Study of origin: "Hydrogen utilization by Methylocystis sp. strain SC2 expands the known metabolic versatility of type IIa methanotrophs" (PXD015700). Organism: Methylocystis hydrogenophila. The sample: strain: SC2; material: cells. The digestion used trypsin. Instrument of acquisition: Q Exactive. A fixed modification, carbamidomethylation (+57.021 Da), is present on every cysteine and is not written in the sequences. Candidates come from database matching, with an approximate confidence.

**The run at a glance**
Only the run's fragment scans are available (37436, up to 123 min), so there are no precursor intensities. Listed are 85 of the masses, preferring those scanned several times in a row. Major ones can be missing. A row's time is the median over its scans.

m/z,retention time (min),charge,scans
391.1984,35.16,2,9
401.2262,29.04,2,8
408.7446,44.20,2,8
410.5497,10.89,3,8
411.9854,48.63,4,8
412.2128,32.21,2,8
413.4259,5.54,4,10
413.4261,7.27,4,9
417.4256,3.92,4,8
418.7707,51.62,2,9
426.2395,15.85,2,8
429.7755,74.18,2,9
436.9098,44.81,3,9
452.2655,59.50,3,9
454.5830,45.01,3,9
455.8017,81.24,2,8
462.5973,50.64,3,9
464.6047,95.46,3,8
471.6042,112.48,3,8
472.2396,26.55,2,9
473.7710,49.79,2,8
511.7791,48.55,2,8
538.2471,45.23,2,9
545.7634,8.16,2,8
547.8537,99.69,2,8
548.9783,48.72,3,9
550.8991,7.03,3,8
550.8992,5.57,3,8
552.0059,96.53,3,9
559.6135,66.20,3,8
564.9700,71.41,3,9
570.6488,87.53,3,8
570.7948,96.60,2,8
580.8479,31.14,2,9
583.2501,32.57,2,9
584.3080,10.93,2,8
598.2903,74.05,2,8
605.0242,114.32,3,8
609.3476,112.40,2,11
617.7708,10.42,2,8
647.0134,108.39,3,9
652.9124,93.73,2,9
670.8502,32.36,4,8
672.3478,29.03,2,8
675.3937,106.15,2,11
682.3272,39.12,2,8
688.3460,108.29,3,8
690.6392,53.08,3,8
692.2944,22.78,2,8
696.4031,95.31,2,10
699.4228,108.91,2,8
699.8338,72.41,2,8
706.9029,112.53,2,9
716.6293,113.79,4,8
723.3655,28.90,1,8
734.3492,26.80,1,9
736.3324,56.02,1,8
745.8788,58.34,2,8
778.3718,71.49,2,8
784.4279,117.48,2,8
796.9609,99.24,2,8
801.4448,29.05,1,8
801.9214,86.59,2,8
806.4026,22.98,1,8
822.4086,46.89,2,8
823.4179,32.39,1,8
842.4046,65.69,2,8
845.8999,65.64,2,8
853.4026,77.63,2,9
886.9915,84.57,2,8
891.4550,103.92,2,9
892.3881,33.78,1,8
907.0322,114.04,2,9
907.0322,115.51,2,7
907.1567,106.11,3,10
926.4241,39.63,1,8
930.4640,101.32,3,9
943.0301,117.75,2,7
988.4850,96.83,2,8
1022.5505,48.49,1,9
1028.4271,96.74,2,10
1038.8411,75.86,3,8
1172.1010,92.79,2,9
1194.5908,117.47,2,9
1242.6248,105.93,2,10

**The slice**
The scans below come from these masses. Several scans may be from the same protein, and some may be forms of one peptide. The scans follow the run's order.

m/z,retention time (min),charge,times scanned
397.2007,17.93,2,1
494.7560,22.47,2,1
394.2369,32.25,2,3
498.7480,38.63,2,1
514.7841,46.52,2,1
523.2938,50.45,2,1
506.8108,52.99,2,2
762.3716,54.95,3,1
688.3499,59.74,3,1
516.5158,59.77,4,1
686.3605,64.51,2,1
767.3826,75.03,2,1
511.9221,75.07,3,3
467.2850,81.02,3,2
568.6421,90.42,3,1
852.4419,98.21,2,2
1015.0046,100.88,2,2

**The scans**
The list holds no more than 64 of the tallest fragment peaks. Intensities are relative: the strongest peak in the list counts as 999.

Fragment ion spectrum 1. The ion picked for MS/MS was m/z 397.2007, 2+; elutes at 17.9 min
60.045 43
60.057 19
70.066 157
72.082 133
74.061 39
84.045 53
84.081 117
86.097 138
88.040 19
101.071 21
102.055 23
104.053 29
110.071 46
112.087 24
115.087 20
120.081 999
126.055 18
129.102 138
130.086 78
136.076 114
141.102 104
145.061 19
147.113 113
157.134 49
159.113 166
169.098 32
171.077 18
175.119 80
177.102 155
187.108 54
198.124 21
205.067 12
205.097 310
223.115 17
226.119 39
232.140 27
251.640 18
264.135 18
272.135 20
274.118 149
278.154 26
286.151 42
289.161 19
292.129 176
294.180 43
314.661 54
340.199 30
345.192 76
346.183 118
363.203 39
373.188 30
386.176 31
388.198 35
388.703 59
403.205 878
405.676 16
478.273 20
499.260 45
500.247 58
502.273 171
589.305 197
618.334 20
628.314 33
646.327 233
Peak assignments:
120.081,Imm-F
403.205,y5
205.097,b2
646.327,y8
589.305,y7
292.129,b3
502.273,y6
159.113,internal SV-CO
177.102,a2
274.118,b3-H2O
72.082,Imm-V
346.183,y4
175.119,y1
187.108,internal SV
314.661,y8-H2O^2+
60.045,Imm-S
286.151,y7-H2O^2+
388.198,p-H2O^2+
628.314,y8-H2O
169.098,internal SV-H2O
386.176,y5-NH3
373.188,b4-H2O
232.140,y2
112.087,Imm-R-NH3
272.135,y3-NH3
145.061,internal GS
289.161,y3
251.640,y6^2+
264.135,a3
Candidates: {"FGSVGGGGR": 0.99}

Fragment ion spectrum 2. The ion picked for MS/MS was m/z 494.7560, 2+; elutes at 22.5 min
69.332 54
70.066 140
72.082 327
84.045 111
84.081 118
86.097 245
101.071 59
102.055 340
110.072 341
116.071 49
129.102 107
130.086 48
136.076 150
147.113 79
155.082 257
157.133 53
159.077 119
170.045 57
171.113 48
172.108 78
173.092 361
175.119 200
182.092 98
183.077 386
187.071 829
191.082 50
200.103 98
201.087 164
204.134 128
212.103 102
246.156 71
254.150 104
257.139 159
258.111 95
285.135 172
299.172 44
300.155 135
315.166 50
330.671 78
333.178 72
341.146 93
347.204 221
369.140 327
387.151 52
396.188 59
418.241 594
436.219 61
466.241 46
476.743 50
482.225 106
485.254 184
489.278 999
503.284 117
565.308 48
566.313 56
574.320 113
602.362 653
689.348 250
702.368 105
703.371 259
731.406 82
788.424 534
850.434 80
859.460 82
Peak assignments:
489.278,y5
187.071,internal GE
602.362,y6
418.241,y4
788.424,y8
183.077,b2-H2O
173.092,a2
102.055,a1
369.140,b4-H2O
86.097,Imm-L/I
347.204,y3
201.087,b2
300.155,internal GEL
159.077,internal TG
84.045,Imm-E-H2O
482.225,b5-H2O
258.111,b3
859.460,y9
731.406,y7
172.108,y1-NH3
246.156,y2
387.151,b4
Candidates: {"EAGELAATGR[Methyl]": 0.75}

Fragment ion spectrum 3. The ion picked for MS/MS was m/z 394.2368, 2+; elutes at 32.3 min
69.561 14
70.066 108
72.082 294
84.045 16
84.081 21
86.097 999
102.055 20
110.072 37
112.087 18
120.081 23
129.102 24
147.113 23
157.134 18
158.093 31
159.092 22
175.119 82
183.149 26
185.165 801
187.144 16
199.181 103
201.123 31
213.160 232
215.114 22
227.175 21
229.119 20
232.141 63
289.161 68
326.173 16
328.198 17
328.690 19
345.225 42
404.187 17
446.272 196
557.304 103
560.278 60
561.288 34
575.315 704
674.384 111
Peak assignments:
86.097,Imm-L/I
185.165,a2
575.315,y5
72.082,Imm-V
213.160,b2
446.272,y4
674.384,y6
557.304,y5-H2O
175.119,y1
232.141,y2
345.225,y3
158.093,y1-NH3
201.123,internal VE-CO
215.114,y2-NH3
229.119,internal VE
102.055,Imm-E
328.690,y6-H2O^2+
112.087,Imm-R-NH3
328.198,y3-NH3
84.045,Imm-E-H2O
Candidates: {"LVETLGR": 0.99}

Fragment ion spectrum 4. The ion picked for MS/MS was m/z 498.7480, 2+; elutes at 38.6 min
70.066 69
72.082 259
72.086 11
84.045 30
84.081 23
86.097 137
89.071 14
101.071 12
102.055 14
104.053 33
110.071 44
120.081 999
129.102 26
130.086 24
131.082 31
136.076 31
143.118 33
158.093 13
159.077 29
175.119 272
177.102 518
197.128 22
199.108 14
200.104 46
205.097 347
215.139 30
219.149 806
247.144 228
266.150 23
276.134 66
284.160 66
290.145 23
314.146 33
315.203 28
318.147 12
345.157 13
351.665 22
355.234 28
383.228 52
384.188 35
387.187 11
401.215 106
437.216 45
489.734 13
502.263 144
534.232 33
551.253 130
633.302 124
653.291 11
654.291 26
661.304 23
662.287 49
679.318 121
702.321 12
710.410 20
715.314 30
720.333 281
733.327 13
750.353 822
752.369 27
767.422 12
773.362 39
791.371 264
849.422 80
Peak assignments:
120.081,Imm-F
750.353,y6
219.149,a2
175.119,y1
72.082,Imm-V
247.144,b2
551.253,y4
679.318,y5
849.422,y7
276.134,y4^2+
662.287,y5-NH3
200.104,internal AQ
437.216,y3
534.232,y4-NH3
314.146,internal AQN
84.045,Imm-Q-NH3
290.145,y2
661.304,y5-H2O
489.734,p-H2O^2+
158.093,y1-NH3
733.327,y6-NH3
101.071,Imm-Q
Candidates: {"FVAQNFDR": 0.99}
Looks chimeric with: GFASMTPER/2 at m/z 498.23, with b2 205.097, y3 401.215, y4 502.263, y5 633.302, y6 720.333, y7 791.371

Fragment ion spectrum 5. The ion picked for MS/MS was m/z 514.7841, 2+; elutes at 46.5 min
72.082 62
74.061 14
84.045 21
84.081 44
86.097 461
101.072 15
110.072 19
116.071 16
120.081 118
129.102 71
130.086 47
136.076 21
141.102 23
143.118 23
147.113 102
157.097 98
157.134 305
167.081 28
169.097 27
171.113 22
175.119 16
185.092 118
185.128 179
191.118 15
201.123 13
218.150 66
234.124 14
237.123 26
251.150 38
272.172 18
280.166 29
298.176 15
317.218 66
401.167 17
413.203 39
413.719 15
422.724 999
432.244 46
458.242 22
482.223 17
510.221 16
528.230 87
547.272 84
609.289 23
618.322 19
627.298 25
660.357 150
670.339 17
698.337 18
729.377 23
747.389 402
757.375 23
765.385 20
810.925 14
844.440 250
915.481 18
Peak assignments:
422.724,y8^2+
86.097,Imm-L/I
747.389,y7
157.134,a2
844.440,y8
185.128,b2
660.357,y6
185.092,internal PS
147.113,y1
157.097,internal PS-CO
528.230,internal PSIDD
547.272,y5
129.102,y1-H2O
317.218,y3
218.150,y2
72.082,Imm-V
130.086,y1-NH3
432.244,y4
84.081,Imm-K-NH3
413.203,internal PSID
280.166,internal PSI-H2O
167.081,internal PS-H2O
169.097,internal AP
627.298,internal PSIDDV
729.377,y7-H2O
141.102,internal AP-CO
143.118,internal VA-CO
171.113,internal VA
458.242,y9^2+
915.481,y9
401.167,internal DDVA
413.719,y8-H2O^2+
298.176,internal PSI
201.123,y2-NH3
Candidates: {"LAPSIDDVAK": 0.99}

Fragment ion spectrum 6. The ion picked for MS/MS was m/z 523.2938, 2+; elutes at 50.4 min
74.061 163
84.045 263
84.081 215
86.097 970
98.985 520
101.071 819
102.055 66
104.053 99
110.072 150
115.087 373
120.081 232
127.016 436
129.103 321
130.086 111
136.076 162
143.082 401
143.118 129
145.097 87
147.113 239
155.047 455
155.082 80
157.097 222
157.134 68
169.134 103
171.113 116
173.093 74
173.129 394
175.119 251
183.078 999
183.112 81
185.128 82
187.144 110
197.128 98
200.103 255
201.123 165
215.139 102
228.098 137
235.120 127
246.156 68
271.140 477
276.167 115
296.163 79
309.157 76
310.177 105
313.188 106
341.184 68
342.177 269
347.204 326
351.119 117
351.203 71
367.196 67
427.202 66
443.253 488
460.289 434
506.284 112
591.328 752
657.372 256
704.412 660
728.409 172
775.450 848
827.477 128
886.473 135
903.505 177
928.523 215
Peak assignments:
86.097,Imm-L/I
775.450,y7
101.071,Imm-Q
591.328,y5
704.412,y6
271.140,b3
460.289,y4
143.082,b2
115.087,a2
347.204,y3
342.177,b4
84.045,Imm-Q-NH3
200.103,internal AQ
175.119,y1
903.505,y8
74.061,Imm-T
276.167,y2
313.188,internal QAL
104.053,Imm-M
145.097,internal AT-CO
185.128,internal AL
155.082,internal AT-H2O
173.093,internal AT
157.134,internal AL-CO
Candidates: {"AAQALMLATR": 0.99}

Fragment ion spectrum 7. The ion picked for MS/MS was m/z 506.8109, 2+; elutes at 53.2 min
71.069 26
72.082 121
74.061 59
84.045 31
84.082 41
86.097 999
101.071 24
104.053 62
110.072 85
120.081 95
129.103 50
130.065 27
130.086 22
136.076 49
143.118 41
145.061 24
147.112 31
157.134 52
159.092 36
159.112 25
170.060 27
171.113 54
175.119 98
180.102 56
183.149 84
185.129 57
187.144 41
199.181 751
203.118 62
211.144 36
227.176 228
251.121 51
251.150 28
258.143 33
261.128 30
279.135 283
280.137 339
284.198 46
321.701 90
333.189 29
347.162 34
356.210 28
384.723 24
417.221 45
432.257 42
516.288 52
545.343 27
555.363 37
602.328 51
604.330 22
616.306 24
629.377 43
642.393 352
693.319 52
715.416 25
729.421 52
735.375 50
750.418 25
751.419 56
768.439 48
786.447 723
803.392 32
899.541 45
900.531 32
Peak assignments:
86.097,Imm-L/I
199.181,a2
786.447,y8
642.393,y6
227.176,b2
72.082,Imm-V
175.119,y1
321.701,y6^2+
183.149,internal PI-CO
171.113,internal IG
729.421,y7
768.439,y8-H2O
284.198,b3
432.257,y4
143.118,internal IG-CO
211.144,internal PI
258.143,internal IGS
333.189,y3
356.210,y7-H2O^2+
545.343,y5
384.723,y8-H2O^2+
145.061,internal GS
Candidates: {"LIGSPIVSAR": 0.99}

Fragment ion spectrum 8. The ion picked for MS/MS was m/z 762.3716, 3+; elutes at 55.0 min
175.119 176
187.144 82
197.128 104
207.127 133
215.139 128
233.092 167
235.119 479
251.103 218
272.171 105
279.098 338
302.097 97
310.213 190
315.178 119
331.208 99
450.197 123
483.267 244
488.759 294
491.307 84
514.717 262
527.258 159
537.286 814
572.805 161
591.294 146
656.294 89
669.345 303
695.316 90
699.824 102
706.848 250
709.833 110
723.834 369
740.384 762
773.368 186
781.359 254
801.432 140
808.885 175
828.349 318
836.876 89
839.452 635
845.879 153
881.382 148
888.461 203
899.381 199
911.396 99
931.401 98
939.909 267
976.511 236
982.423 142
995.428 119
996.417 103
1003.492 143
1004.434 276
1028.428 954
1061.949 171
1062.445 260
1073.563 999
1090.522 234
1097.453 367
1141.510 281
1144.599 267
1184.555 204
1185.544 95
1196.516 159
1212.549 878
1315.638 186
Peak assignments:
1073.563,y10
1028.428,b10
1212.549,b12
537.286,y10^2+
740.384,y7
839.452,y8
235.119,internal PH
723.834,b14^2+
828.349,b8
669.345,y6
488.759,y9^2+
1141.510,b11
1144.599,y11
514.717,b10^2+
483.267,y5
976.511,y9
1184.555,a12
899.381,b9
773.368,b15^2+
175.119,y1
808.885,b16^2+
572.805,y11^2+
527.258,b5
881.382,b9-H2O
450.197,b9^2+
315.178,b3
272.171,y2
302.097,internal DEG
695.316,b7-H2O
656.294,b6
Candidates: {"SARPDEGDAEIAPHVAWGPGPR": 0.99}

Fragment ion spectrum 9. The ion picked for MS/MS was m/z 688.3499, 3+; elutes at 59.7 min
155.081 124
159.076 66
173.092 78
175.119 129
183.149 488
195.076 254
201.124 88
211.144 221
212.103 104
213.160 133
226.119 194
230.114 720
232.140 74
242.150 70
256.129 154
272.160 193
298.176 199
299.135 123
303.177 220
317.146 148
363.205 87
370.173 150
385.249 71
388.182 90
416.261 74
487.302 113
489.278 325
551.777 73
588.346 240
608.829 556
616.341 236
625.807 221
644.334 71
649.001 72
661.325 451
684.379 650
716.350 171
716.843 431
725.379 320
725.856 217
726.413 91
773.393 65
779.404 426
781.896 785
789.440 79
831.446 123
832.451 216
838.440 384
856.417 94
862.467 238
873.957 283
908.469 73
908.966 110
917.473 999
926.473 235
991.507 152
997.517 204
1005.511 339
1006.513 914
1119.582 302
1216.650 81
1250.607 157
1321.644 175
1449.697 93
Peak assignments:
917.473,y17^2+
781.896,y14^2+
230.114,b2
661.325,y12^2+
716.843,y13-NH3^2+
838.440,y15^2+
489.278,y5
725.379,b7-NH3
1119.582,y10
873.957,y16^2+
588.346,y6
862.467,y8
926.473,b9-H2O
625.807,y11^2+
1321.644,y12
716.350,y13-H2O^2+
1250.607,y11
991.507,y9
370.173,b4-H2O
317.146,b3
299.135,b3-H2O
908.966,y17-NH3^2+
212.103,b2-H2O
1449.697,y13
388.182,b4
363.205,y7^2+
908.469,y17-H2O^2+
551.777,y10-NH3^2+
385.249,internal SALL
242.150,internal LQ
159.076,internal SA
773.393,y14-NH3^2+
Candidates: {"TQSALLQAMQEHHVS[Formyl]VAGK": 0.80, "TQSALLQAMQEHHVSVAGK[Formyl]": 0.05}
The site of the modification is ambiguous.

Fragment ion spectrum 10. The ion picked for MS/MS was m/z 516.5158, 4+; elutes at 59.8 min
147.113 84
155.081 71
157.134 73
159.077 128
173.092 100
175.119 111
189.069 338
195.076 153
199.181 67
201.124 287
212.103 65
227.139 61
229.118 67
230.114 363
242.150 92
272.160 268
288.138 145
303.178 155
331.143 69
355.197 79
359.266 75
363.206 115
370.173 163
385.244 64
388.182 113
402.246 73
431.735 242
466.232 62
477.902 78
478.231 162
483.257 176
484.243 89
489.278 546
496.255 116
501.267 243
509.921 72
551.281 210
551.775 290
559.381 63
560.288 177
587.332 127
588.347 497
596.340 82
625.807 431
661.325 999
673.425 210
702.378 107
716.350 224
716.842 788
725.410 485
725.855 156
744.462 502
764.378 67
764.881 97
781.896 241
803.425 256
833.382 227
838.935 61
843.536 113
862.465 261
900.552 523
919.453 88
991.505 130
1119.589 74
Peak assignments:
661.325,y12^2+
716.842,y13-NH3^2+
489.278,y5
588.347,y6
725.410,y7
625.807,y11^2+
230.114,b2
551.775,y10-NH3^2+
272.160,internal SAL
862.465,y8
501.267,b5
431.735,y8^2+
781.896,y14^2+
716.350,y13-H2O^2+
551.281,y10-H2O^2+
560.288,y10^2+
483.257,b5-H2O
370.173,b4-H2O
991.505,y9
159.077,internal SA
496.255,y9^2+
363.206,y7^2+
388.182,b4
242.150,internal LQ
484.243,b5-NH3
147.113,y1
596.340,b6-H2O
331.143,internal QAM
212.103,b2-H2O
Candidates: {"TQSALLQAMQEHHVS[Formyl]VAGK": 0.75}

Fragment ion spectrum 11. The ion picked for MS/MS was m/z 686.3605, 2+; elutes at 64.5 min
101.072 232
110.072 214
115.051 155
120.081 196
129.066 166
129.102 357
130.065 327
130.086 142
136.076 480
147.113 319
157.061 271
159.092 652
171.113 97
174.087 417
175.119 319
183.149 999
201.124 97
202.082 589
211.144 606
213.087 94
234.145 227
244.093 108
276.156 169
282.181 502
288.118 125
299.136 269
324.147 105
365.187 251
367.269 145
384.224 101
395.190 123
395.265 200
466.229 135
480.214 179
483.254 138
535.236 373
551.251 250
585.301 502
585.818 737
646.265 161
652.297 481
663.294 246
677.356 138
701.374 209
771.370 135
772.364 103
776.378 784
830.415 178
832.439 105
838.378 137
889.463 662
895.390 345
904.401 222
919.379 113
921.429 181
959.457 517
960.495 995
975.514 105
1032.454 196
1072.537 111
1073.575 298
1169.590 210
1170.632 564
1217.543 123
Peak assignments:
960.495,y9
776.378,y7
585.818,y11^2+
889.463,y8
202.082,b2
1170.632,y11
282.181,internal PLA
174.087,a2
535.236,y5
129.102,y1-H2O
147.113,y1
1073.575,y10
299.136,b3
663.294,y6
101.072,Imm-Q
395.265,internal PLAI
276.156,y2
646.265,y6-NH3
130.086,y1-NH3
677.356,p-H2O^2+
483.254,b5
466.229,b5-NH3
395.190,b4-NH3
Candidates: {"NSPLAIIQGSDEK": 0.99}

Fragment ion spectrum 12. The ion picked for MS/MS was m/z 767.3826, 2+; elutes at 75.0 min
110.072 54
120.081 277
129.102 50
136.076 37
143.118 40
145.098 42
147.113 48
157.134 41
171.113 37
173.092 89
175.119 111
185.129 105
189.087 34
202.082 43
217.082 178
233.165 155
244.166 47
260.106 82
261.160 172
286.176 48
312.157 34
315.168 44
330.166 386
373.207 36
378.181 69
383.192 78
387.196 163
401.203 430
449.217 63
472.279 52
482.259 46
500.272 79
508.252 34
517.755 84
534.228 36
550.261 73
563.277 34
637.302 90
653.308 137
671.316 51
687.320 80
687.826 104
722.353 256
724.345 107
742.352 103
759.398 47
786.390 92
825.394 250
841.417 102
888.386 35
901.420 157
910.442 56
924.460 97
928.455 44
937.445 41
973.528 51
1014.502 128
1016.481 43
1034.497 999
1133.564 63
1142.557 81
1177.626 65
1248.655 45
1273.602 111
Peak assignments:
120.081,Imm-F
261.160,b2
387.196,y3
901.420,y7
233.165,a2
1014.502,y8
1273.602,y10
175.119,y1
786.390,y6
637.302,y10^2+
1142.557,y9
687.320,y5
550.261,y4
110.072,Imm-H
671.316,b11-H2O^2+
136.076,Imm-Y
Candidates: {"FLMQIDVHYPDR": 0.90}

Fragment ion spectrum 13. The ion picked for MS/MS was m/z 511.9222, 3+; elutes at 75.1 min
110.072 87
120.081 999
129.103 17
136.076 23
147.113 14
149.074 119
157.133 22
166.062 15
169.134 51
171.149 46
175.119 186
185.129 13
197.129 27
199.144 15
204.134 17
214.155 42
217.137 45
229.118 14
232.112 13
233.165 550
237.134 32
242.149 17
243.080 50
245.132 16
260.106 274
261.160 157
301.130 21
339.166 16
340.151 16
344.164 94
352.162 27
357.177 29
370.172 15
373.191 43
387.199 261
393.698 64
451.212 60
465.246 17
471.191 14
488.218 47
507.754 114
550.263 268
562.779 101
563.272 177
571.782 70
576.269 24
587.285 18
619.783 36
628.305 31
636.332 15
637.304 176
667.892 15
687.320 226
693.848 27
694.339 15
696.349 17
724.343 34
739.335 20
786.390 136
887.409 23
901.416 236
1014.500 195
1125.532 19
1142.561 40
The same neutral mass as scan 12, at another charge and at about the same time. The peaks in common include scan 12's y3, y4, y5, y6, y7, y8, y9 and y10^2+.
Peak assignments:
120.081,Imm-F
233.165,a2
260.106,internal MQ
550.263,y4
387.199,y3
901.416,y7
687.320,y5
1014.500,y8
175.119,y1
563.272,y9-NH3^2+
637.304,y10^2+
261.160,b2
786.390,y6
507.754,y8^2+
562.779,y9-H2O^2+
344.164,y5^2+
110.072,Imm-H
571.782,y9^2+
393.698,y6^2+
451.212,y7^2+
488.218,internal MQID
217.137,internal LM-CO
373.191,internal LMQ
214.155,internal QI-CO
1142.561,y9
237.134,internal VH
628.305,y10-H2O^2+
357.177,internal QID
693.848,y11^2+
352.162,internal DVH
136.076,Imm-Y
301.130,internal HY
1125.532,y9-NH3
242.149,internal QI
465.246,internal IDVH
245.132,internal LM
370.172,y3-NH3
229.118,internal ID
232.112,internal MQ-CO
Candidates: {"FLMQIDVHYPDR": 0.99}

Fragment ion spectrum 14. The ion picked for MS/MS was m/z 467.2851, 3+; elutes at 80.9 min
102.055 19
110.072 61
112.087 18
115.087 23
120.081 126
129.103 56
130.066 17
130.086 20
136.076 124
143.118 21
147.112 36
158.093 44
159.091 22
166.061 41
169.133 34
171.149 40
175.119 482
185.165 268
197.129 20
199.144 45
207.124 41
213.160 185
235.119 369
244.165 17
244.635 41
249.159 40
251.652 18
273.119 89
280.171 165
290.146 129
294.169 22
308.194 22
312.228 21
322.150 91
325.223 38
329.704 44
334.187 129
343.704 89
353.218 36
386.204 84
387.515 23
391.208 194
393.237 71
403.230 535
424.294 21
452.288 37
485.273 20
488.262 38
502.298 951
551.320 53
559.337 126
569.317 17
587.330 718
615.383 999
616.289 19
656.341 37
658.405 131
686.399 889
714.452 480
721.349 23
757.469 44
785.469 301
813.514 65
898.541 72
Peak assignments:
615.383,y5
502.298,y4
686.399,b7
587.330,b6
403.230,y3
175.119,y1
714.452,y6
235.119,b2
785.469,b8
185.165,internal VL-CO
391.208,b4
213.160,internal VL
658.405,a7
290.146,y2
334.187,b3
559.337,a6
273.119,y2-NH3
343.704,b7^2+
386.204,y3-NH3
393.237,b8^2+
813.514,y7
110.072,Imm-H
199.144,internal VV
158.093,y1-NH3
757.469,a8
244.635,b5^2+
207.124,a2
171.149,internal VV-CO
488.262,b5
353.218,internal VGPV
169.133,internal PV-CO
294.169,b6^2+
308.194,y5^2+
312.228,internal VVL
197.129,internal PV
485.273,y4-NH3
251.652,y4^2+
112.087,Imm-R-NH3
569.317,b6-H2O
Candidates: {"PHVGPVVVLVLDR": 0.99}

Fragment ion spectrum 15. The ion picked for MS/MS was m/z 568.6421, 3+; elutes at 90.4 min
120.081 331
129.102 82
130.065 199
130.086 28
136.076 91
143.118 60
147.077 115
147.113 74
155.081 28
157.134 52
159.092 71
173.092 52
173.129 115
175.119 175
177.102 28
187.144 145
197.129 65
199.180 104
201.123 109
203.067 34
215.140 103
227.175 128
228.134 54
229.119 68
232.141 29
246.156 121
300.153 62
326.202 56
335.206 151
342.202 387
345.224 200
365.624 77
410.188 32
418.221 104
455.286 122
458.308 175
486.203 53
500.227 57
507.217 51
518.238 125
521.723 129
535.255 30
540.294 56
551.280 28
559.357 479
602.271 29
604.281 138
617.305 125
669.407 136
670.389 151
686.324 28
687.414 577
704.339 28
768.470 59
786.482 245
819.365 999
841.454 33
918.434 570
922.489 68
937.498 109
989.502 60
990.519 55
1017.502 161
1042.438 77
Peak assignments:
819.365,b7
687.414,y6
918.434,b8
559.357,y5
786.482,y7
345.224,y3
458.308,y4
175.119,y1
1017.502,b9
335.206,y6-H2O^2+
670.389,y6-NH3
187.144,internal TL-CO
669.407,y6-H2O
617.305,b5
518.238,b4
246.156,y2
173.129,internal TV-CO
201.123,internal TV
215.140,internal TL
197.129,internal TL-H2O
300.153,b5-H2O^2+
989.502,a9
768.470,y7-H2O
500.227,b4-H2O
228.134,internal VQ
203.067,internal SD
410.188,b7^2+
704.339,b6
686.324,b6-H2O
Candidates: {"REMTVSDVVQTLVAR": 0.99}

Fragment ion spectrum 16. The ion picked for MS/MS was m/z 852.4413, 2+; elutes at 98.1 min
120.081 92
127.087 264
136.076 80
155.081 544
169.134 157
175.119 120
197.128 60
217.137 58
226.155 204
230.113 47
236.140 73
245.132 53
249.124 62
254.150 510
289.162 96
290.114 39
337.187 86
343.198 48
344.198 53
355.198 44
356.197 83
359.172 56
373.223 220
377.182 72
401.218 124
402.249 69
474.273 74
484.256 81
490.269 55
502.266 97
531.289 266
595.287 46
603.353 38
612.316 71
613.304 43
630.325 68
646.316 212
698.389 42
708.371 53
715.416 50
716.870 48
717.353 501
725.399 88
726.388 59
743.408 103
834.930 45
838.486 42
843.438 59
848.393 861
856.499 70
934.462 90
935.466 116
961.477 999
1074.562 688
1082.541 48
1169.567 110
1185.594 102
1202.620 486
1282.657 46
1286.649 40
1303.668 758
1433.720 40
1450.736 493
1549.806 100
Peak assignments:
961.477,y8
848.393,y7
1303.668,y11
1074.562,y9
155.081,b2
254.150,b3
717.353,y6
1450.736,y12
1202.620,y10
531.289,y4
127.087,a2
373.223,a4
646.316,y5
226.155,a3
169.134,internal PV-CO
401.218,b4
175.119,y1
743.408,b7
1185.594,y10-NH3
1549.806,y13
502.266,b5
289.162,y2
120.081,Imm-F
725.399,b7-H2O
484.256,b5-H2O
474.273,a5
236.140,b3-H2O
377.182,internal FTQ
612.316,b6-H2O
856.499,b8
402.249,y3
630.325,b6
249.124,internal FT
197.128,internal PV
726.388,b7-NH3
843.438,p-H2O^2+
217.137,internal LM-CO
359.172,internal FTQ-H2O
490.269,internal FTQL
344.198,internal PVF
245.132,internal LM
715.416,a7
343.198,internal TQL
716.870,y12-H2O^2+
230.113,internal TQ
613.304,b6-NH3
838.486,b8-H2O
1433.720,y12-NH3
1286.649,y11-NH3
Candidates: {"GPVFTQLLMADEINR": 0.99}

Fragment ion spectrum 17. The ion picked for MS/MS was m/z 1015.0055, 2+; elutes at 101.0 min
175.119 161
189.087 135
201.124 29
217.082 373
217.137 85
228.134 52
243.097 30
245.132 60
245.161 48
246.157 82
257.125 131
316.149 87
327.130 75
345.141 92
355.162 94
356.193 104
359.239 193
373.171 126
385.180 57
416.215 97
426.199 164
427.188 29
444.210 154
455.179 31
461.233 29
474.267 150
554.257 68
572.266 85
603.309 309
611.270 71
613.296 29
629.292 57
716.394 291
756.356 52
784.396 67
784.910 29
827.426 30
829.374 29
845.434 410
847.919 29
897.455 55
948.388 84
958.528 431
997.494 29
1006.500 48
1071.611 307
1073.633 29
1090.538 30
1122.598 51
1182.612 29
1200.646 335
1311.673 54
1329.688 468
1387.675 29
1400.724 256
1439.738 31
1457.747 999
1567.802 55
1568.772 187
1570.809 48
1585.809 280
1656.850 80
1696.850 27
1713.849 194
Peak assignments:
1457.747,y13
1329.688,y11
958.528,y8
845.434,y7
217.082,b2
1200.646,y10
603.309,y5
1071.611,y9
716.394,y6
1585.809,y14
1400.724,y12
1713.849,y16
359.239,y3
1568.772,y14-NH3
426.199,b5-H2O
175.119,y1
444.210,b5
474.267,y4
189.087,a2
257.125,internal GAQ
373.171,b4
356.193,internal VGAQ
416.215,a5
355.162,b4-H2O
316.149,b3
572.266,b6
246.157,y2
1656.850,y15
611.270,b7-H2O
554.257,b6-H2O
784.396,y14-H2O^2+
629.292,b7
1567.802,y14-H2O
1311.673,y11-H2O
228.134,internal VGA
1006.500,p-NH3^2+
1439.738,y13-H2O
827.426,y7-H2O
829.374,b9
1696.850,y16-NH3
Candidates: {"SEVGAQGAEELLEIEDLAR": 0.99}

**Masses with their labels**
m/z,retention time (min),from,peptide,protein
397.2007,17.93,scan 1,FGSVGGGGR,hisS
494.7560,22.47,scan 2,EAGELAATGR[Methyl] (uncertain),"hisS, if the peptide is right"
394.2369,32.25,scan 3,LVETLGR,MoxR family ATPase (A0A3G8M394)
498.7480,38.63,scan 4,FVAQNFDR,hisS
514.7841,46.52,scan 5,LAPSIDDVAK,MoxR family ATPase (A0A3G8M394)
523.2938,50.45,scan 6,AAQALMLATR,MoxR family ATPase (A0A3G8M394)
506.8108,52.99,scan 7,LIGSPIVSAR,hisS
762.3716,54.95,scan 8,SARPDEGDAEIAPHVAWGPGPR,MoxR family ATPase (A0A3G8M394)
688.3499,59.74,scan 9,TQSALLQAMQEHHVS[Formyl]VAGK (site uncertain),MoxR family ATPase (A0A3G8M394)
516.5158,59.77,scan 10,TQSALLQAMQEHHVS[Formyl]VAGK (uncertain),"MoxR family ATPase (A0A3G8M394), if the peptide is right"
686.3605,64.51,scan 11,NSPLAIIQGSDEK,hisS
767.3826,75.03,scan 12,FLMQIDVHYPDR,MoxR family ATPase (A0A3G8M394)
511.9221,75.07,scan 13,FLMQIDVHYPDR,MoxR family ATPase (A0A3G8M394)
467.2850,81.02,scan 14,PHVGPVVVLVLDR,hisS
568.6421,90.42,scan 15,REMTVSDVVQTLVAR,MoxR family ATPase (A0A3G8M394)
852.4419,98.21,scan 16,GPVFTQLLMADEINR,MoxR family ATPase (A0A3G8M394)
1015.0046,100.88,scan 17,SEVGAQGAEELLEIEDLAR,hisS

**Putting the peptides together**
- Scans 1, 4, 7, 11, 14 and 17: 6 peptides of Histidine--tRNA ligase (hisS, A0ABX6EJ14, Methylocystis rosea). These scans cover residues 97-104, 268-286, 331-339, 370-392 and 432-444 of its 497 residues. Scan 2 may belong here too.
- Scans 3, 5, 6, 8, 9, 12, 13, 15 and 16: 8 peptides of MoxR family ATPase (EHO51_06720, A0A3G8M394, Methylocystis rosea). These scans cover residues 70-76, 117-131, 136-154, 187-198, 251-282, 291-300 and 318-332 of its 334 residues. Scan 10 may belong here too.